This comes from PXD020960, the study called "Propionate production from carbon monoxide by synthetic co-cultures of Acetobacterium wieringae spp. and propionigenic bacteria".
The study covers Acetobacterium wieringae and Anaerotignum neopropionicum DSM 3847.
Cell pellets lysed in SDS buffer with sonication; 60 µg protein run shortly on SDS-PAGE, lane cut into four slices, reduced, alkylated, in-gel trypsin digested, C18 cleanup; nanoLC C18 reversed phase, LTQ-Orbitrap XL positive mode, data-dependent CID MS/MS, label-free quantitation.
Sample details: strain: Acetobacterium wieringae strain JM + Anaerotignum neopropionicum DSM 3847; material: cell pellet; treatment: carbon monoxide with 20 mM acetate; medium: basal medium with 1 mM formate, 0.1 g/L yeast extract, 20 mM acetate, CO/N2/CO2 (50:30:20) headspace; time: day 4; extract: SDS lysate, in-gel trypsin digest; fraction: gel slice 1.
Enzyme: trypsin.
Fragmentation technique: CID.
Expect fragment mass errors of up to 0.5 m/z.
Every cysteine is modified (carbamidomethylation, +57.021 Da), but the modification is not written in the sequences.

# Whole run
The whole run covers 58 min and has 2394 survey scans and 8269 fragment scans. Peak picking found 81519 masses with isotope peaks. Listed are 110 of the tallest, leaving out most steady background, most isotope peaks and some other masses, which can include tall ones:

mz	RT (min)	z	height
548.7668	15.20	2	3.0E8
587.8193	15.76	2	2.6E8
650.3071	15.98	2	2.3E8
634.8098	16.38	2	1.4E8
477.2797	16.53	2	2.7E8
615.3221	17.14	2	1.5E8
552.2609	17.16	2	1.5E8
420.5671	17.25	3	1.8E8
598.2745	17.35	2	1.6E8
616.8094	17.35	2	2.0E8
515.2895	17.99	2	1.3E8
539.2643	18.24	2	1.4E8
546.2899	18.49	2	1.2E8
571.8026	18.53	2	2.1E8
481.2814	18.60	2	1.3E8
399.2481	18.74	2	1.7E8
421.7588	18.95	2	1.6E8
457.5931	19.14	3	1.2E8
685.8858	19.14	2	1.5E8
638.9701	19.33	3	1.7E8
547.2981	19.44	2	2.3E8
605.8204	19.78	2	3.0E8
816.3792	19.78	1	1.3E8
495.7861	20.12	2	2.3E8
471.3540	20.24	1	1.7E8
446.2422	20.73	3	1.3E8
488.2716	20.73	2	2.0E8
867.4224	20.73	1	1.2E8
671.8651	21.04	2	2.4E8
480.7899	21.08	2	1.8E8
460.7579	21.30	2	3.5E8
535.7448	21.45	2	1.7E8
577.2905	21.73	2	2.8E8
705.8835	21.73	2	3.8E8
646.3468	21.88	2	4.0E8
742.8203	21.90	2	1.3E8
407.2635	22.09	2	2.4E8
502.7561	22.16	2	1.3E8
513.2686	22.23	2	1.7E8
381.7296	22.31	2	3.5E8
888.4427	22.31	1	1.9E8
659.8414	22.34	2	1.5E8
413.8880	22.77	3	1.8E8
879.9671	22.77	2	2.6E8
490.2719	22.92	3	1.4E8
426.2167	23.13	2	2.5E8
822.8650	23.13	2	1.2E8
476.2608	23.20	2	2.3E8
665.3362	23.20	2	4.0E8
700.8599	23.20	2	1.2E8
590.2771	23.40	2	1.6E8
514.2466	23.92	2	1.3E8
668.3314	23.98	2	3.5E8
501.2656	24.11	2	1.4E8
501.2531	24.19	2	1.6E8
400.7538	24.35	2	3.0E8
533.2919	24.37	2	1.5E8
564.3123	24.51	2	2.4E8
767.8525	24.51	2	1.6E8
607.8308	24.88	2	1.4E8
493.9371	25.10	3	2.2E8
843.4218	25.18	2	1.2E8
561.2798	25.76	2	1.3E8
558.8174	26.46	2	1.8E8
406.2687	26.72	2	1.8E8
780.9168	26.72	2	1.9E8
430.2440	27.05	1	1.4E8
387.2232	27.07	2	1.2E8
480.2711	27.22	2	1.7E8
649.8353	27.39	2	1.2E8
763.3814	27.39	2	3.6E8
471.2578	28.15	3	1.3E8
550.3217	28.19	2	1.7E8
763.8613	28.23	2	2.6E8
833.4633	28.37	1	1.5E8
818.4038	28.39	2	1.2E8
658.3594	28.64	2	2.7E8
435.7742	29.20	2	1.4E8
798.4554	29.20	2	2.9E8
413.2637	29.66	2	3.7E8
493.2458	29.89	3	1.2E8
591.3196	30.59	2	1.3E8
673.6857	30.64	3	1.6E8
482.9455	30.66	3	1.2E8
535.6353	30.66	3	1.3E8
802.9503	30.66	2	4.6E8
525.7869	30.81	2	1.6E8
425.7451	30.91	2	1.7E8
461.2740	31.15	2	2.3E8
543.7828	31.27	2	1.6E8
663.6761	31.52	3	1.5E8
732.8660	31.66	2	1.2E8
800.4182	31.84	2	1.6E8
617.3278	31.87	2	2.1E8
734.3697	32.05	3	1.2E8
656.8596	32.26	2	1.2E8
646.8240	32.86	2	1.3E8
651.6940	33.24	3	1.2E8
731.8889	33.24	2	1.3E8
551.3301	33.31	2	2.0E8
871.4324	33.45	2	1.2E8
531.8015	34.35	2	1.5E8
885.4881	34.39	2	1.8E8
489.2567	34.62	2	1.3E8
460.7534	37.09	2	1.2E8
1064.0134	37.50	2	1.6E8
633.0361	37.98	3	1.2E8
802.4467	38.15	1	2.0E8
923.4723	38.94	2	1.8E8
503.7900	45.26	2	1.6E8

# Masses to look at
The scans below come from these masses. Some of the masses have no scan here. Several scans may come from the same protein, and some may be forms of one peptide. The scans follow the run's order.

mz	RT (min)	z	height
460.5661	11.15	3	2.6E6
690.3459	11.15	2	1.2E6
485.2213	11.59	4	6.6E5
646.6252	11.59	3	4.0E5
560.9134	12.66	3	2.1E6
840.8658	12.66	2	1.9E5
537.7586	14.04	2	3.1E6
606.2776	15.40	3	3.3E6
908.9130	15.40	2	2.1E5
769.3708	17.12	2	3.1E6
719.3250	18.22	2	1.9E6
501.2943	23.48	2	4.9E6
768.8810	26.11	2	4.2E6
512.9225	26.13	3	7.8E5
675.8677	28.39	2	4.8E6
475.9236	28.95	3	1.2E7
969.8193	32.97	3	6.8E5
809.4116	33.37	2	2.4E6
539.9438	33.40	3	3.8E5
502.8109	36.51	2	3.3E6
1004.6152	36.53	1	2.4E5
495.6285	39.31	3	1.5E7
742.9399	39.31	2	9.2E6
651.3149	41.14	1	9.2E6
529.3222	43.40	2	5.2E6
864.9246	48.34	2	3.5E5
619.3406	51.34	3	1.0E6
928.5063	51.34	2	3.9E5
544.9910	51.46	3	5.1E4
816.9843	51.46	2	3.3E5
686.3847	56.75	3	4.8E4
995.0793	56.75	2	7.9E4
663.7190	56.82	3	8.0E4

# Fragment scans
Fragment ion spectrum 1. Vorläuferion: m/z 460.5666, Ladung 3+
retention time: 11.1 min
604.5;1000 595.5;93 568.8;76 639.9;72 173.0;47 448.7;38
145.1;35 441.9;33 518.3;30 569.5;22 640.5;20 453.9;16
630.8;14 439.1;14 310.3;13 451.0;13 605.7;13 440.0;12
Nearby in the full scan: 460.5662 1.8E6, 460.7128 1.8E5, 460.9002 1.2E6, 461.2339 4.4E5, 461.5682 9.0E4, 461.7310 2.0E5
Explained peaks:
ion	m/z
y9^2	518.3
y10^2	568.8
y11^2	604.5
y12^2	639.9
b2	173.0
y11-H2O^2	595.5
a2	145.1
Peptide call: TAATEATDACIKK - 99%
From: Hydroxylamine reductase (hcp, A0A5D0WW18)

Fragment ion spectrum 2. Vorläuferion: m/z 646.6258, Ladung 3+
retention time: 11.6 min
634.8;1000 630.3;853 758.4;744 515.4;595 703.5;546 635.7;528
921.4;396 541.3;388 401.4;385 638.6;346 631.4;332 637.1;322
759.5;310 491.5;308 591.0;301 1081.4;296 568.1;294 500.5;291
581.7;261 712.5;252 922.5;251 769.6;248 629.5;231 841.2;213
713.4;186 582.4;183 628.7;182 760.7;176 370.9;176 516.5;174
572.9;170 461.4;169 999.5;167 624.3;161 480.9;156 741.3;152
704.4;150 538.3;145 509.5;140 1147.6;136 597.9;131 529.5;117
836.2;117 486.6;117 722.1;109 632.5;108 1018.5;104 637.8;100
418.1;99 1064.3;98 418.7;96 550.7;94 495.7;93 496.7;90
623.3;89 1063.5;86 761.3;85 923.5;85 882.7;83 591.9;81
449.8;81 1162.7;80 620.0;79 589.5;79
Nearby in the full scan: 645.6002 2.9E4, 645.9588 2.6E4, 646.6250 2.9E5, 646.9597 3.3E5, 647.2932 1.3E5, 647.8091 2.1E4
Explained peaks:
ion	m/z
y3	401.4
y4	515.4
y5	630.3
y6	758.4
y7	921.4
y7^2	461.4
y11^2	722.1
y13^2	841.2
b5	624.3
b8^2	509.5
b9^2	591.0
b11^2	712.5
b12^2	769.6
b14^2	882.7
b7-H2O^2	418.7
b8-H2O	999.5
b11-H2O^2	703.5
y4 iso1	516.5
y5 iso1	631.4
y6 iso1	759.5
y7 iso1	922.5
Peptide call: EKTHQETYYQDNPER - 99%
From: Dynamin N-terminal domain-containing protein (FXB42_06115, A0A5D0WQW2)

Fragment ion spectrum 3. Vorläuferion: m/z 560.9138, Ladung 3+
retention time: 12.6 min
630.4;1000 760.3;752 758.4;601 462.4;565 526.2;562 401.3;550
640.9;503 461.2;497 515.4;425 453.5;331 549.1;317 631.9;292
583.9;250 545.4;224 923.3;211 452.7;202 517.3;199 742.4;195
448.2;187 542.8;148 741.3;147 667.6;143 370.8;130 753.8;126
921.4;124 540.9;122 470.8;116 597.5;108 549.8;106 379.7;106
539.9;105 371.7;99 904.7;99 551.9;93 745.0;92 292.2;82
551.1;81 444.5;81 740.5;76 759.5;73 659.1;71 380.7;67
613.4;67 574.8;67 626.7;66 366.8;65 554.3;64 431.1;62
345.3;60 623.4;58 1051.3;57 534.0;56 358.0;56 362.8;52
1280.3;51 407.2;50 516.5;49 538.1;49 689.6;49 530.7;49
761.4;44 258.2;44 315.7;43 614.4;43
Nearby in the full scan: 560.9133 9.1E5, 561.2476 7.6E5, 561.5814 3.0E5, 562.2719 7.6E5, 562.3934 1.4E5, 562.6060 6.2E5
Against scan 2, this peptide measures about 257.14 Da lighter. Shared peaks include that scan's y3, y4, y5, y6, y7 and y7^2. Moved by the same mass, divided by the ion's charge: scan 2's b9^2 to 462.4 (b7^2 here), b11^2 to 583.9 (b9^2 here), b12^2 to 640.9 (b10^2 here), b14^2 to 753.8 (b12^2 here).
Explained peaks:
ion	m/z
y3	401.3
y4	515.4
y4^2	258.2
y5	630.4
y5^2	315.7
y6	758.4
y6^2	379.7
y7	921.4
y7^2	461.2
y8^2	542.8
b5	597.5
b6	760.3
b7	923.3
b7^2	462.4
b8^2	526.2
b9^2	583.9
b10^2	640.9
b11^2	689.6
b12^2	753.8
y5-NH3	613.4
y6-NH3	741.3
y6-H2O^2	370.8
y8-H2O^2	534.0
b6-H2O	742.4
b7-H2O^2	453.5
b8-H2O^2	517.3
b9-H2O^2	574.8
b10-H2O^2	631.9
b12-H2O^2	745.0
y4 iso1	516.5
y6 iso1	759.5
b6 iso1	761.4
Peptide call: THQETYYQDNPER - 99%
From: Dynamin N-terminal domain-containing protein (FXB42_06115, A0A5D0WQW2)

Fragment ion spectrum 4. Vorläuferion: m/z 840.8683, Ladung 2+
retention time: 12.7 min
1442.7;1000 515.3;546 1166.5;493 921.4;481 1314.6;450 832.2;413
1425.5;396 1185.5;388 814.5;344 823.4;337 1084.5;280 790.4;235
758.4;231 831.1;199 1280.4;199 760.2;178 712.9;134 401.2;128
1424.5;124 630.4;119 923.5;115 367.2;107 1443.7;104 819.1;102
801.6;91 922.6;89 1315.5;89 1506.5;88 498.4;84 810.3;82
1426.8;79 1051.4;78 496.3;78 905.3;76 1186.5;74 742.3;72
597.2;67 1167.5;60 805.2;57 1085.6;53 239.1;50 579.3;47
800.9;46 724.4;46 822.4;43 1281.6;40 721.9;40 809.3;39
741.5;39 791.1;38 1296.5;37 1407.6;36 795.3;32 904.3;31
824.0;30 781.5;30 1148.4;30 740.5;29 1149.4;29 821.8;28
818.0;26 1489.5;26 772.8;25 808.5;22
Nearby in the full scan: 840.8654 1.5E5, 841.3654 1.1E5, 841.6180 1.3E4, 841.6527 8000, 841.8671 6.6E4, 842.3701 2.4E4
The same neutral mass as scan 3, at another charge and at about the same time. Shared peaks include that scan's b5, b6, b7, y3, y4, y5, y6 and y7.
Explained peaks:
ion	m/z
y3	401.2
y4	515.3
y5	630.4
y6	758.4
y7	921.4
y8	1084.5
y9	1185.5
y10	1314.6
y11	1442.7
y11^2	721.9
y12^2	790.4
b2	239.1
b3	367.2
b4	496.3
b5	597.2
b6	760.2
b7	923.5
b8	1051.4
b9	1166.5
b12	1506.5
y7-NH3	904.3
y10-H2O	1296.5
y11-H2O^2	712.9
y12-H2O^2	781.5
b5-H2O	579.3
b6-H2O	742.3
b7-H2O	905.3
b9-H2O	1148.4
precursor-H2O^2	832.2
y8 iso1	1085.6
y9 iso1	1186.5
y10 iso1	1315.5
y11 iso1	1443.7
Peptide call: THQETYYQDNPER - 99%
From: Dynamin N-terminal domain-containing protein (FXB42_06115, A0A5D0WQW2)

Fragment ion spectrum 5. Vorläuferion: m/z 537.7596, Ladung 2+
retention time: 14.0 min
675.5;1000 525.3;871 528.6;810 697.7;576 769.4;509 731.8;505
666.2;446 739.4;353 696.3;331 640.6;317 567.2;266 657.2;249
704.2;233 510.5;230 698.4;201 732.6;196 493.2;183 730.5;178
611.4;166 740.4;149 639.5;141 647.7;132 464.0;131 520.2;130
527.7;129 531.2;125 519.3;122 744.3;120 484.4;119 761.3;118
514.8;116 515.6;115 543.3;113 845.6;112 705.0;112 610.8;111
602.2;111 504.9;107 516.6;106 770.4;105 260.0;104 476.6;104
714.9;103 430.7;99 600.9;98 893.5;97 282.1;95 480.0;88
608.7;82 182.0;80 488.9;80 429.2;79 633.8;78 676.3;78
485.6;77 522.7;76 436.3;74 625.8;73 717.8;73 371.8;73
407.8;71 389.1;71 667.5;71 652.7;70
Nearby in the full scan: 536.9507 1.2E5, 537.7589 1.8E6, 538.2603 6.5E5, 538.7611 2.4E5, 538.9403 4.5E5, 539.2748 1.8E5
Explained peaks: -
Peptide call: unassigned

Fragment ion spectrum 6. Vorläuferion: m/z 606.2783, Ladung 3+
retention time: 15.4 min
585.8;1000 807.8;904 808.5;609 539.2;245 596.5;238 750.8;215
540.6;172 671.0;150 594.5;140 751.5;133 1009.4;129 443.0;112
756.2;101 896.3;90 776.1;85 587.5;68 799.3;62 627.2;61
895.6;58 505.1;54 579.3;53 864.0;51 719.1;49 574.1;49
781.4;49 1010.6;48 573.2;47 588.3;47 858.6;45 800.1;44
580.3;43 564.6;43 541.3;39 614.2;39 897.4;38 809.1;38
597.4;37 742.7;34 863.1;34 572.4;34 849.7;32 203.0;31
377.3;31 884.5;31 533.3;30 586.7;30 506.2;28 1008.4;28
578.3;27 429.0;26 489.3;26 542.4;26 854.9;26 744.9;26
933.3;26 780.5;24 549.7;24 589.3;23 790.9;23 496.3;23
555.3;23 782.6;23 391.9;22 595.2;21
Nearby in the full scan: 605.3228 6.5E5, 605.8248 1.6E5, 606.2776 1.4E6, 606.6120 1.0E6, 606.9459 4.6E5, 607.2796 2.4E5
Explained peaks:
ion	m/z
y5	627.2
y6	756.2
y7^2	443.0
y9^2	540.6
y10^2	614.2
y11^2	671.0
y12^2	750.8
y13^2	807.8
y13^3	539.2
b2	203.0
b8	933.3
Peptide call: TTNCIM(ox)PVKESYSDR - 99%
From: Hydroxylamine reductase (hcp, A0A5D0WW18)

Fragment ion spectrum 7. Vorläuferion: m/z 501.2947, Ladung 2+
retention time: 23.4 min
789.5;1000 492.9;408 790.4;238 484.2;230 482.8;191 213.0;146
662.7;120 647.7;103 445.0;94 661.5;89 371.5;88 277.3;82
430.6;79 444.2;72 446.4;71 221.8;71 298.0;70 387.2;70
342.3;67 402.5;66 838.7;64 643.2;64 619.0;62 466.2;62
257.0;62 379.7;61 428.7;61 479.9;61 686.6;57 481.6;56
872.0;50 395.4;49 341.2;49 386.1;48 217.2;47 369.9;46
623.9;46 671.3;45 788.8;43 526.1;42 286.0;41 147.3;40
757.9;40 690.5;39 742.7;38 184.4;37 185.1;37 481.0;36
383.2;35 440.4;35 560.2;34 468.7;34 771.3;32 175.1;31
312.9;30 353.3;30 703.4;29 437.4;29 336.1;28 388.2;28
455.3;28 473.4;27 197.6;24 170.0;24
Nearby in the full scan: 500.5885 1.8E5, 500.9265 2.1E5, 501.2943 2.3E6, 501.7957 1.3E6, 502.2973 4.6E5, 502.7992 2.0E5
Explained peaks:
ion	m/z
y1	147.3
y6	661.5
y8	789.5
y9^2	445.0
b2	213.0
b4	341.2
b7	671.3
y8 iso1	790.4
Peptide call: LVGACIGLAK - 95%
From: Hydroxylamine reductase (hcp, A0A5D0WW18)

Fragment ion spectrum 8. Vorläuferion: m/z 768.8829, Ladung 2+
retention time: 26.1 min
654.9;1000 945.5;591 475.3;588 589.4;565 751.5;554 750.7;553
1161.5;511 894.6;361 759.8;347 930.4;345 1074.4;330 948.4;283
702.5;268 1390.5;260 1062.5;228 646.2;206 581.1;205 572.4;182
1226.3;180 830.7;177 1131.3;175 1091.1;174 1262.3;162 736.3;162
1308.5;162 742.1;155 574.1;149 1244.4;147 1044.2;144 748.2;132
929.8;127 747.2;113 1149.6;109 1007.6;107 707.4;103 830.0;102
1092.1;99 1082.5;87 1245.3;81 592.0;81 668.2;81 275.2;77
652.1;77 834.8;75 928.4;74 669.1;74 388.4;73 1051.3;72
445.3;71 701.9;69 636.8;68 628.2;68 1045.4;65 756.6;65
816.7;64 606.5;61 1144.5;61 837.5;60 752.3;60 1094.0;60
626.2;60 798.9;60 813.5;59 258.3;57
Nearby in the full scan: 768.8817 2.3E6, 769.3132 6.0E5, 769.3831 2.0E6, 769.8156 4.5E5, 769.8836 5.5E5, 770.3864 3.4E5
Explained peaks:
ion	m/z
y2	275.2
y3	388.4
y4	475.3
y5	589.4
y6	702.5
y7	830.7
y8	945.5
y9	1074.4
y10	1161.5
y11	1308.5
y11^2	654.9
b6	707.4
b8	948.4
b9	1062.5
b10	1149.6
b12	1390.5
y2-NH3	258.3
y7-NH3	813.5
y8-NH3	928.4
y10-NH3	1144.5
b4-H2O	445.3
b5-H2O	574.1
b8-H2O	930.4
y5-NH3 or y10-H2O^2	572.4
precursor-H2O^2	759.8
Peptide call: EVFSEDQLNSIQK - 99%
From: Dynamin N-terminal domain-containing protein (FXB42_06115, A0A5D0WQW2)

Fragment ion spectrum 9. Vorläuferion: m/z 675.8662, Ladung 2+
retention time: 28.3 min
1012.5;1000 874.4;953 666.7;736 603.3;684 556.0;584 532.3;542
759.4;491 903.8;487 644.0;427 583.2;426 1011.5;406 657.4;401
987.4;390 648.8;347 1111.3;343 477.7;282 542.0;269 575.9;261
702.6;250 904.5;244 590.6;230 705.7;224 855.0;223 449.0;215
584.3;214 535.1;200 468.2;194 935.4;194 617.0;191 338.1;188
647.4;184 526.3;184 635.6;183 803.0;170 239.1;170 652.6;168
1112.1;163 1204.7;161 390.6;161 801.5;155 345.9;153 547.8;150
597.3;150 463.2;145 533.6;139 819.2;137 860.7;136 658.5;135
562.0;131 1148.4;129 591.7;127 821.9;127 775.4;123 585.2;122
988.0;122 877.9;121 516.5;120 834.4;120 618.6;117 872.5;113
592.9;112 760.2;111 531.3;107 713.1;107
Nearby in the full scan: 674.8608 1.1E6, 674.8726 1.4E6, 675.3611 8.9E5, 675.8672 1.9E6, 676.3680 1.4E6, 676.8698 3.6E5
Explained peaks:
ion	m/z
y4	516.5
y5	603.3
y6	702.6
y7	759.4
y8	874.4
y9	987.4
y10^2	575.9
b11	1204.7
precursor-H2O^2	666.7
Peptide call: LSYIDGVSQQLK - 99%
From: Dynamin N-terminal domain-containing protein (FXB42_06115, A0A5D0WQW2)

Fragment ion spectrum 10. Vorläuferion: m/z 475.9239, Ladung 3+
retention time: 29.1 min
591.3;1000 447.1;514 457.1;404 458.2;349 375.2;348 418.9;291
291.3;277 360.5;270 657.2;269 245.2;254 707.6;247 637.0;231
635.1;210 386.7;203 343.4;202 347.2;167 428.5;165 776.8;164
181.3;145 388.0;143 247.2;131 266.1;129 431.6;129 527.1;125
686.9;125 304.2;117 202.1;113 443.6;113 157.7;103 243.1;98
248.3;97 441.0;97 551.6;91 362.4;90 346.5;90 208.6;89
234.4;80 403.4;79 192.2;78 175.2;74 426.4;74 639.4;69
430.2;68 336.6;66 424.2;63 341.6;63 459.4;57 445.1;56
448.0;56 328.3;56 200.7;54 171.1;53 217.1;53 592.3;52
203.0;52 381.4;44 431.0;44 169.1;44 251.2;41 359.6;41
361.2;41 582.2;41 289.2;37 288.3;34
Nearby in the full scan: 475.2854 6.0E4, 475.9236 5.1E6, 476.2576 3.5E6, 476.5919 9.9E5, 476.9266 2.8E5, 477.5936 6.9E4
Explained peaks: -
Peptide call: none found

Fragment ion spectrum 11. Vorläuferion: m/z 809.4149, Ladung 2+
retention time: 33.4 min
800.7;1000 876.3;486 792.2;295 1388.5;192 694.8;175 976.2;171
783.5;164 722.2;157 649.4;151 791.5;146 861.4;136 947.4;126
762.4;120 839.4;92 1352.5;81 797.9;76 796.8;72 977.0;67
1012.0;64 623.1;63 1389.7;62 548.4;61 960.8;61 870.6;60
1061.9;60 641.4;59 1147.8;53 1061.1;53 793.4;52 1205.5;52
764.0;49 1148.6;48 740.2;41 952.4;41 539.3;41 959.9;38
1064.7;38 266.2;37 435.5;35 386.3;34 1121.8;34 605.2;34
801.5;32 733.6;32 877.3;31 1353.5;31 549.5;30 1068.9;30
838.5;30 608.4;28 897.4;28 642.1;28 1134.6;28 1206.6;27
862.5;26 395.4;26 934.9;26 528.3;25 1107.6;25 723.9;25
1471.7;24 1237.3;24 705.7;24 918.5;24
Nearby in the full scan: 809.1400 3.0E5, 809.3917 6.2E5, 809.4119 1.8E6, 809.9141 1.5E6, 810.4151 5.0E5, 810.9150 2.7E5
Explained peaks:
ion	m/z
y5	548.4
y6	649.4
y7	762.4
y8	861.4
y13	1388.5
y13^2	694.8
b5-H2O	539.3
b6-NH3	641.4
b8-H2O	838.5
b8-NH3	839.4
b9-NH3	952.4
precursor-H2O^2	800.7
y8 iso1	862.5
y13 iso1	1389.7
Peptide call: QTPDDTVVLTLACGK - 99%
From: Hydroxylamine reductase (hcp, A0A5D0WW18)

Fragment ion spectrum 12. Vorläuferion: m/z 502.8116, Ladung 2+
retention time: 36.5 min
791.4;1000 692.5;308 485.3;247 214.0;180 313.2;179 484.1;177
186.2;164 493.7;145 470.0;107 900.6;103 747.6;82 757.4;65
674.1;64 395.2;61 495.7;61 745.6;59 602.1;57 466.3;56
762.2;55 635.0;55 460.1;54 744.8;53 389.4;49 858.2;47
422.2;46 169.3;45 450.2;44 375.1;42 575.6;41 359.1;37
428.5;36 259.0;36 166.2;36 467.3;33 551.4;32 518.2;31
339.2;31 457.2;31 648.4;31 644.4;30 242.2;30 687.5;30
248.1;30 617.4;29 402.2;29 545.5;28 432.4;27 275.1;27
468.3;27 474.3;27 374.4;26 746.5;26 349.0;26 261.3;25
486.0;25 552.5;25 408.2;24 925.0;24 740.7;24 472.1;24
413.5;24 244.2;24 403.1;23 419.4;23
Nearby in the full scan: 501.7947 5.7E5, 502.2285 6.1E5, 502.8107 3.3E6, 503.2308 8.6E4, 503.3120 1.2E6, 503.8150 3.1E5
Explained peaks:
ion	m/z
y2	248.1
y6	692.5
y7	791.4
b2	214.0
b3	313.2
b6	644.4
b7	757.4
a2	186.2
precursor-H2O^2	493.7
Peptide call: NVVFLALTK - 99%
From: Dynamin N-terminal domain-containing protein (FXB42_06115, A0A5D0WQW2)

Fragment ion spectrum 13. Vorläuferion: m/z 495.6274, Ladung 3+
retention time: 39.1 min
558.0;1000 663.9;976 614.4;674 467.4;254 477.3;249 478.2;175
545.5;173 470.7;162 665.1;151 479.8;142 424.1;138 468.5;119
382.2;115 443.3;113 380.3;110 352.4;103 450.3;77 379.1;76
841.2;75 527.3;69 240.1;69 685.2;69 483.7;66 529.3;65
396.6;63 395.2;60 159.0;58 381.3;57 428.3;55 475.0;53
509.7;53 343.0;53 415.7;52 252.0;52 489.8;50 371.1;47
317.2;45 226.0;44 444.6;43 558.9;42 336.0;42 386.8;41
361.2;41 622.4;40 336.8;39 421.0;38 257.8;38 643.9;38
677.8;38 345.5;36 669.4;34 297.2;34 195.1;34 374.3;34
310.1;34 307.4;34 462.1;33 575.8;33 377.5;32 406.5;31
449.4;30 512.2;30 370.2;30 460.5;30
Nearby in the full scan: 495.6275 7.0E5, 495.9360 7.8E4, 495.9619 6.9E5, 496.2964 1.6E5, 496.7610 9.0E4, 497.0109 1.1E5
Explained peaks:
ion	m/z
y3	317.2
y5	545.5
y7^2	386.8
y9^2	479.8
y10^2	529.3
y11^2	558.0
y12^2	614.4
y13^2	663.9
y13^3	443.3
b2	159.0
b4	371.1
b5	428.3
Peptide call: GTVLGVADKVIDAVK - 99%
From: Hydroxylamine reductase (hcp, A0A5D0WW18)

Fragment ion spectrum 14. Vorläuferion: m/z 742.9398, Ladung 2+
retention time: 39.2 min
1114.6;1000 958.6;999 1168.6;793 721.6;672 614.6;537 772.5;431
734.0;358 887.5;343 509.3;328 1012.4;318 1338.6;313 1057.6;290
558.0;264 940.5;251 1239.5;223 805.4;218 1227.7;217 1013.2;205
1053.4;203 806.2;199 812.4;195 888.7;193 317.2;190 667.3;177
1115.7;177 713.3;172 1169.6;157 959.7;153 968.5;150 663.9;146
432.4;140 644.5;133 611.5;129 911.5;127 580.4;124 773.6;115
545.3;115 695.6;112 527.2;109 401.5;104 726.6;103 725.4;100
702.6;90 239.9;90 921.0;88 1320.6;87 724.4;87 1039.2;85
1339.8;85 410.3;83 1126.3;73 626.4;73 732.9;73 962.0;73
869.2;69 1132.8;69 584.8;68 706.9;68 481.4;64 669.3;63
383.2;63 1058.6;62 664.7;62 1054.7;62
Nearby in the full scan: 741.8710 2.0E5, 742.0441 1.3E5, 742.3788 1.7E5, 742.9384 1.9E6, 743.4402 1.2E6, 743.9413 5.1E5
The same neutral mass as scan 13, in a different charge state and at about the same time. Shared peaks include scan 13's y3, y5, y11^2, y12^2 and y13^2.
Explained peaks:
ion	m/z
y3	317.2
y4	432.4
y5	545.3
y6	644.5
y7	772.5
y8	887.5
y9	958.6
y10	1057.6
y11	1114.6
y11^2	558.0
y12	1227.7
y12^2	614.6
y13^2	663.9
b6	527.2
b8	713.3
b10	940.5
b11	1053.4
b12	1168.6
b12^2	584.8
b13	1239.5
b14	1338.6
y6-H2O	626.4
b3-H2O	239.9
b5-H2O	410.3
b6-H2O	509.3
b7-H2O	580.4
b14-H2O	1320.6
precursor-H2O^2	734.0
y7 iso1	773.6
y8 iso1	888.7
y9 iso1	959.7
y10 iso1	1058.6
y11 iso1	1115.7
b12 iso1	1169.6
b14 iso1	1339.8
Peptide call: GTVLGVADKVIDAVK - 99%
From: Hydroxylamine reductase (hcp, A0A5D0WW18)

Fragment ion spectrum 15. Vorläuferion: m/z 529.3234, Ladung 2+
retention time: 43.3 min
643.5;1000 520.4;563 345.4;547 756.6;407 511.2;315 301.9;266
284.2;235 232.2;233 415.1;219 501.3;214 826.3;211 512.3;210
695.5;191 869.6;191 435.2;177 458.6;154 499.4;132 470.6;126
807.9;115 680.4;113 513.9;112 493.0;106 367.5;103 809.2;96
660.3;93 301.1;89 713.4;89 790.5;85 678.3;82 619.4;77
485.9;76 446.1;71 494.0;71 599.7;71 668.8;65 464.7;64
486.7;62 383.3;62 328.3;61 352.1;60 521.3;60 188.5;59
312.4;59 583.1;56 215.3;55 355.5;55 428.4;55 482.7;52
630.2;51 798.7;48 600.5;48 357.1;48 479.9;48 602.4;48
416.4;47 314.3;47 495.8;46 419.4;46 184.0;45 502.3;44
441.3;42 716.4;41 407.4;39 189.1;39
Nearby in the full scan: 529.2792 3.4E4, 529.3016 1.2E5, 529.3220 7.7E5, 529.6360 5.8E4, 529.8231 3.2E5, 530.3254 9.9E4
Explained peaks:
ion	m/z
y2	232.2
y3	345.4
y4	458.6
y6	643.5
y7	756.6
y8	869.6
b2	189.1
b7	713.4
y3-NH3	328.3
y4-NH3	441.3
b3-H2O	284.2
b7-H2O	695.5
precursor-H2O^2	520.4
Peptide call: STLINALLGR - 99%
From: Dynamin N-terminal domain-containing protein (FXB42_06115, A0A5D0WQW2)

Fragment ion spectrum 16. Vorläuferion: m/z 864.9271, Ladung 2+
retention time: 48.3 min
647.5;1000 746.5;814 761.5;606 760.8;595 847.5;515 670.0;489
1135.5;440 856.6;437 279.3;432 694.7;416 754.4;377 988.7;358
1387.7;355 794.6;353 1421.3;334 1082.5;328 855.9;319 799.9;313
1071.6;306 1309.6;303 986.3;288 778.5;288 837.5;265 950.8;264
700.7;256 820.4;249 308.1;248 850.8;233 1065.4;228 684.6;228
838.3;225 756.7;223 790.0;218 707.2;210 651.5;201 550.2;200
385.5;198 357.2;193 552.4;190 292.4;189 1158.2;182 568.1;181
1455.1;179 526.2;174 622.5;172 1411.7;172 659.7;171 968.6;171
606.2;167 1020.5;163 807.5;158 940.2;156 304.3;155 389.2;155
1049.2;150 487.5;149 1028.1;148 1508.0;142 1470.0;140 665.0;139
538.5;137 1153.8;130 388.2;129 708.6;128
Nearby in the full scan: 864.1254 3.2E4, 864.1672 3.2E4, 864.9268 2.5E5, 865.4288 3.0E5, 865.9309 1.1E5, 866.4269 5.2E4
Explained peaks:
ion	m/z
y4	550.2
y5	647.5
y6	761.5
y8	988.7
y9	1135.5
y11	1411.7
b8	968.6
b9	1082.5
b7-H2O	837.5
b8-H2O	950.8
precursor-H2O^2	855.9
Peptide call: IGFFEFNLNPM(ox)EVR - 90%
From: Dynamin N-terminal domain-containing protein (FXB42_06115, A0A5D0WQW2)

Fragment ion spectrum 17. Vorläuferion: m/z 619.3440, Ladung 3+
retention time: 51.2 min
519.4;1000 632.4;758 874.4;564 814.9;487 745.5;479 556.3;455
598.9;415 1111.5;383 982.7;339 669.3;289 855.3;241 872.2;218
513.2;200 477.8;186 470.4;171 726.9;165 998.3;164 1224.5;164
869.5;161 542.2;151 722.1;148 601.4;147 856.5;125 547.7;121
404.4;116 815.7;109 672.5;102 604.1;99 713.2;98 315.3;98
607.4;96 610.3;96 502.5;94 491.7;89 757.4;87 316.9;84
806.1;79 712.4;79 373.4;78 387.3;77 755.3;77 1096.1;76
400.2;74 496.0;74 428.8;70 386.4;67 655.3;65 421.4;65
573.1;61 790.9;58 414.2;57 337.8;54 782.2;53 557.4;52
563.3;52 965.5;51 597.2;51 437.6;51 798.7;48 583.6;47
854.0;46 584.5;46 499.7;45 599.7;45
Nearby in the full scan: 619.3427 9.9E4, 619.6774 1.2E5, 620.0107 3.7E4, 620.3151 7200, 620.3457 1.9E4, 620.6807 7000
Explained peaks:
ion	m/z
y3	404.4
y4	519.4
y5	632.4
y5^2	316.9
y6	745.5
y6^2	373.4
y7	874.4
y11^2	672.5
y12^2	722.1
y13^2	757.4
y14^2	814.9
y15^2	872.2
b4	414.2
b5	513.2
b8	869.5
b9	982.7
b9^2	491.7
b10	1111.5
b10^2	556.3
b11	1224.5
b12^2	669.3
b13^2	726.9
b14^2	790.9
b15^2	855.3
y14-H2O^2	806.1
b9-NH3	965.5
b11-H2O^2	604.1
a3	315.3
Peptide call: INDAVKDLIEIIDQEK - 90%
From: Dynamin N-terminal domain-containing protein (FXB42_06115, A0A5D0WQW2)

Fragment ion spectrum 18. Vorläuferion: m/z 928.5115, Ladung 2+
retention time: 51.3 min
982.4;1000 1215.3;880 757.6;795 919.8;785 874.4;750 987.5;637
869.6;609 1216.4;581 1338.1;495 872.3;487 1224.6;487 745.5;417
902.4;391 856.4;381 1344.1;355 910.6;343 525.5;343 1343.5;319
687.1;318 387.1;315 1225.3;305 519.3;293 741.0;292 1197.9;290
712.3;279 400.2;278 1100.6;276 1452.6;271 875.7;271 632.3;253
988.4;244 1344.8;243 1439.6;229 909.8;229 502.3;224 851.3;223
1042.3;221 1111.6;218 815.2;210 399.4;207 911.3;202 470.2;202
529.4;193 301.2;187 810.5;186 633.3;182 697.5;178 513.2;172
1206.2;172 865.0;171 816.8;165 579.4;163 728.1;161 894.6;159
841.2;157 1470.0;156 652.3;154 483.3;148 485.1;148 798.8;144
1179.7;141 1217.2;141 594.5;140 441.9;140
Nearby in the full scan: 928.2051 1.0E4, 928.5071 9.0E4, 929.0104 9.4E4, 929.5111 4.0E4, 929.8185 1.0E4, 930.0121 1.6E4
The same neutral mass as scan 17, at another charge and at about the same time. Shared peaks include scan 17's b11, y4, y5, y6, y7, y13^2, y14^2 and y15^2.
Explained peaks:
ion	m/z
y4	519.3
y5	632.3
y6	745.5
y7	874.4
y8	987.5
y9	1100.6
y10	1215.3
y11	1343.5
y13^2	757.6
y14^2	815.2
y15^2	872.3
b5	513.2
b8	869.6
b9	982.4
b10	1111.6
b11	1224.6
b13	1452.6
b8-H2O	851.3
a5 or y8-H2O^2	485.1
precursor-H2O^2	919.8
y8 iso1	988.4
y10 iso1	1216.4
Peptide call: INDAVKDLIEIIDQEK - 99%
From: Dynamin N-terminal domain-containing protein (FXB42_06115, A0A5D0WQW2)

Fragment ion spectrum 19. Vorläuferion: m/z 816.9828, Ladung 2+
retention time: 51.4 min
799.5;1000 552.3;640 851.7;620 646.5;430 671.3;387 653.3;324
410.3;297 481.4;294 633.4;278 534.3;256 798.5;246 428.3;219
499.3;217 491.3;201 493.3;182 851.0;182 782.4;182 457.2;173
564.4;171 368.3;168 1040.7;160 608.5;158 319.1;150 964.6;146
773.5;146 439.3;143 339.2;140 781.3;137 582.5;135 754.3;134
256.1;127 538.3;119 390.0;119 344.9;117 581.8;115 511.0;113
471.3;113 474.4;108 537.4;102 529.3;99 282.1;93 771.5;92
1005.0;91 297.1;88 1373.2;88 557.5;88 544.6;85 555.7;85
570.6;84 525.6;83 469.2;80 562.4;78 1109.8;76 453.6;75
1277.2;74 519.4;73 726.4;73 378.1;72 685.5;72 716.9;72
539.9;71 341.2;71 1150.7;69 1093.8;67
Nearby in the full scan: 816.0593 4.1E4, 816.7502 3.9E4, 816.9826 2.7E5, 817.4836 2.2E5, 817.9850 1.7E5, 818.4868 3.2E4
Explained peaks:
ion	m/z
y7	754.3
y7^2	378.1
y8	851.7
y9	964.6
y10	1093.8
y14^2	773.5
b7	782.4
y4-H2O	469.2
y5-H2O	582.5
Peptide call: SPLEIELPGPLNLIK - 90%
From: Oleate hydratase (FXB42_15850, A0A5D0WJ80)

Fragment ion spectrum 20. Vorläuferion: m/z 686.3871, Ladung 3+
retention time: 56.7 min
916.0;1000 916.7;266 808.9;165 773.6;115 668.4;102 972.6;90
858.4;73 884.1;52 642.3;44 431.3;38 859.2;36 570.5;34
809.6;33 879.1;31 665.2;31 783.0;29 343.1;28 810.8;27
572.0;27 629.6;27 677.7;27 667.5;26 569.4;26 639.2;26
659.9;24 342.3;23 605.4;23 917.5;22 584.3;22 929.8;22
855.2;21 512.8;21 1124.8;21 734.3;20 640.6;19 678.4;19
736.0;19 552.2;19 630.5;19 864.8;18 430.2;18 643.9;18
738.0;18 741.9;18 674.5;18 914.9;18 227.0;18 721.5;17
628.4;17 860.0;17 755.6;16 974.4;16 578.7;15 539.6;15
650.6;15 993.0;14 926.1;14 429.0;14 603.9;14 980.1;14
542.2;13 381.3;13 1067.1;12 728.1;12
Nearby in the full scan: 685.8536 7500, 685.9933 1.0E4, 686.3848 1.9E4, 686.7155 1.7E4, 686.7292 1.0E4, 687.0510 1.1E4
Explained peaks:
ion	m/z
y14^2	773.6
y15^2	808.9
y16^2	858.4
y17^2	916.0
y18^2	972.6
b3	342.3
y5-NH3	569.4
Peptide call: ILDVADEIIAM(ox)VDGAIVKR - 90%
From: ATP-binding cassette domain-containing protein (sufC, A0A1F2PIZ4)

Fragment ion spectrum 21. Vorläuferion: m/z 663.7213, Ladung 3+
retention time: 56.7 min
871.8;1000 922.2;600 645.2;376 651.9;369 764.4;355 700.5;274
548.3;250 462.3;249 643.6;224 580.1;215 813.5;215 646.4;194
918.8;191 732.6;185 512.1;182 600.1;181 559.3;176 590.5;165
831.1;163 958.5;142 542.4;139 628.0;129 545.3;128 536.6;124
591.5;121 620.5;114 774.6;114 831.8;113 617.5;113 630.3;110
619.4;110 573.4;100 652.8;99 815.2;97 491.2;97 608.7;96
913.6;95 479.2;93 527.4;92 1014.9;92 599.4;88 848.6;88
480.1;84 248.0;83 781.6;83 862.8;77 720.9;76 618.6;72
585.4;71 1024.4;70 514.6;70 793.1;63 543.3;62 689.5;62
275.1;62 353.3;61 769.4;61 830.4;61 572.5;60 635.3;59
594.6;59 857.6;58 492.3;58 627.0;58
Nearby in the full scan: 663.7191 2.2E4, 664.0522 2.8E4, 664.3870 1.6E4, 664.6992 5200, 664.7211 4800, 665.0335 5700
Explained peaks:
ion	m/z
y7	774.6
y9	918.8
y12^2	594.6
y17^2	857.6
b6	689.5
b9	958.5
b10^2	536.6
b11^2	580.1
b12^2	608.7
b16^2	815.2
b17^2	871.8
b18^2	922.2
y8-H2O	813.5
b10-H2O^2	527.4
b12-H2O^2	599.4
b17-H2O^2	862.8
y4 or b4	462.3
b5-NH3 or y5-NH3	573.4
y5 or b5	590.5
b14^2 or y14^2	700.5
b15^2 or y15^2	764.4
Peptide call: KFDAQVLGVLSGIAQTLTK - 99%
From: Adenylosuccinate lyase (purB, A0A1F2PH19)

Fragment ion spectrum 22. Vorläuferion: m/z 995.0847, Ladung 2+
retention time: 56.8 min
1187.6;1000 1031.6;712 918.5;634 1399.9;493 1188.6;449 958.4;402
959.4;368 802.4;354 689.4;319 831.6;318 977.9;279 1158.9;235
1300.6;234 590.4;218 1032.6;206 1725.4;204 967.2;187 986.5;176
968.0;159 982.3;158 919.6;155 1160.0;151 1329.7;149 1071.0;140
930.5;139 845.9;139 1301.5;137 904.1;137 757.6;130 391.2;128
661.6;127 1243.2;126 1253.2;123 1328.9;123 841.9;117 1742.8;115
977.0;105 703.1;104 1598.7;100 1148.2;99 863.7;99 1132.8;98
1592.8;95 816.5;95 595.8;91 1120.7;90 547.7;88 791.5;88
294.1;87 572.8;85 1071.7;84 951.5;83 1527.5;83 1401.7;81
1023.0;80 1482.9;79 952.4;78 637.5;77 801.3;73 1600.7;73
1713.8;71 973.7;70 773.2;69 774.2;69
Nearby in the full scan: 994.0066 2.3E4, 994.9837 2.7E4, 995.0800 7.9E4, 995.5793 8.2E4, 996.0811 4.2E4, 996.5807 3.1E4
Same neutral mass as scan 21, at another charge and at about the same time. Recurring here: that scan's b6, b9 and y9.
Explained peaks:
ion	m/z
y8	831.6
y9	918.5
y10	1031.6
y12	1187.6
y13	1300.6
y14	1399.9
y16	1598.7
b3	391.2
b6	689.4
b7	802.4
b9	958.4
b10	1071.7
b11	1158.9
b13	1328.9
a16	1600.7
y5 or b5	590.4
y6 or a6	661.6
y9 iso1	919.6
y10 iso1	1032.6
b11 iso1	1160.0
y12 iso1	1188.6
y13 iso1	1301.5
Peptide call: KFDAQVLGVLSGIAQTLTK - 90%
From: Adenylosuccinate lyase (purB, A0A1F2PH19)

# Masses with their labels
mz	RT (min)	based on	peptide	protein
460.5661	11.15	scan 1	TAATEATDACIKK	hcp
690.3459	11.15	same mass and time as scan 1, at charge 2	TAATEATDACIKK	hcp
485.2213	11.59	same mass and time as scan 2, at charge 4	EKTHQETYYQDNPER	Dynamin N-terminal domain-containing protein (A0A5D0WQW2)
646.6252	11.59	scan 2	EKTHQETYYQDNPER	Dynamin N-terminal domain-containing protein (A0A5D0WQW2)
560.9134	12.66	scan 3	THQETYYQDNPER	Dynamin N-terminal domain-containing protein (A0A5D0WQW2)
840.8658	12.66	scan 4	THQETYYQDNPER	Dynamin N-terminal domain-containing protein (A0A5D0WQW2)
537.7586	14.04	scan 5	unknown	-
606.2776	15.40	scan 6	TTNCIM(ox)PVKESYSDR	hcp
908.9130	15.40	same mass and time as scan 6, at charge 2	TTNCIM(ox)PVKESYSDR	hcp
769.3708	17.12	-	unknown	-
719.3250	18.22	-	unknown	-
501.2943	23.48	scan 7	LVGACIGLAK	hcp
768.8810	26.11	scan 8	EVFSEDQLNSIQK	Dynamin N-terminal domain-containing protein (A0A5D0WQW2)
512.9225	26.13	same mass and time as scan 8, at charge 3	EVFSEDQLNSIQK	Dynamin N-terminal domain-containing protein (A0A5D0WQW2)
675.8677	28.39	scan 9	LSYIDGVSQQLK	Dynamin N-terminal domain-containing protein (A0A5D0WQW2)
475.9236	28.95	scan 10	unknown	-
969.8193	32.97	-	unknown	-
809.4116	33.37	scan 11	QTPDDTVVLTLACGK	hcp
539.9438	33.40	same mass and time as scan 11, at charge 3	QTPDDTVVLTLACGK	hcp
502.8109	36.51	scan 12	NVVFLALTK	Dynamin N-terminal domain-containing protein (A0A5D0WQW2)
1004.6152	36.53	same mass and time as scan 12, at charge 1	NVVFLALTK	Dynamin N-terminal domain-containing protein (A0A5D0WQW2)
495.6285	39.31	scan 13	GTVLGVADKVIDAVK	hcp
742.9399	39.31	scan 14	GTVLGVADKVIDAVK	hcp
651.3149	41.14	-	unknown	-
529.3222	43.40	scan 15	STLINALLGR	Dynamin N-terminal domain-containing protein (A0A5D0WQW2)
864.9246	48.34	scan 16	IGFFEFNLNPM(ox)EVR	Dynamin N-terminal domain-containing protein (A0A5D0WQW2)
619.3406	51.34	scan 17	INDAVKDLIEIIDQEK	Dynamin N-terminal domain-containing protein (A0A5D0WQW2)
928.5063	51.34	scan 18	INDAVKDLIEIIDQEK	Dynamin N-terminal domain-containing protein (A0A5D0WQW2)
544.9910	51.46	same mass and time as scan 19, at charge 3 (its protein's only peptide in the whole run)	SPLEIELPGPLNLIK	Oleate hydratase (A0A5D0WJ80) (rests on one peptide)
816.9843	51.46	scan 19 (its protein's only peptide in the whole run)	SPLEIELPGPLNLIK	Oleate hydratase (A0A5D0WJ80) (rests on one peptide)
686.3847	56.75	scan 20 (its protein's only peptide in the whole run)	ILDVADEIIAM(ox)VDGAIVKR	sufC (rests on one peptide)
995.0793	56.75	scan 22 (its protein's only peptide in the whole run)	KFDAQVLGVLSGIAQTLTK	purB (rests on one peptide)
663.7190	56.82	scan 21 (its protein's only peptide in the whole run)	KFDAQVLGVLSGIAQTLTK	purB (rests on one peptide)

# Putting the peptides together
- Scans 1, 6, 7, 11, 13 and 14: 5 peptides of Hydroxylamine reductase (hcp, A0A5D0WW18). These scans cover residues 37-46, 51-63, 277-291, 347-361 and 390-404 of its 520 residues.
- Scans 2, 3, 4, 8, 9, 12, 15, 16, 17 and 18: 8 peptides of Dynamin N-terminal domain-containing protein (FXB42_06115, A0A5D0WQW2). These scans cover residues 120-132, 155-164, 457-472, 516-538, 637-651 and 761-772 of its 777 residues.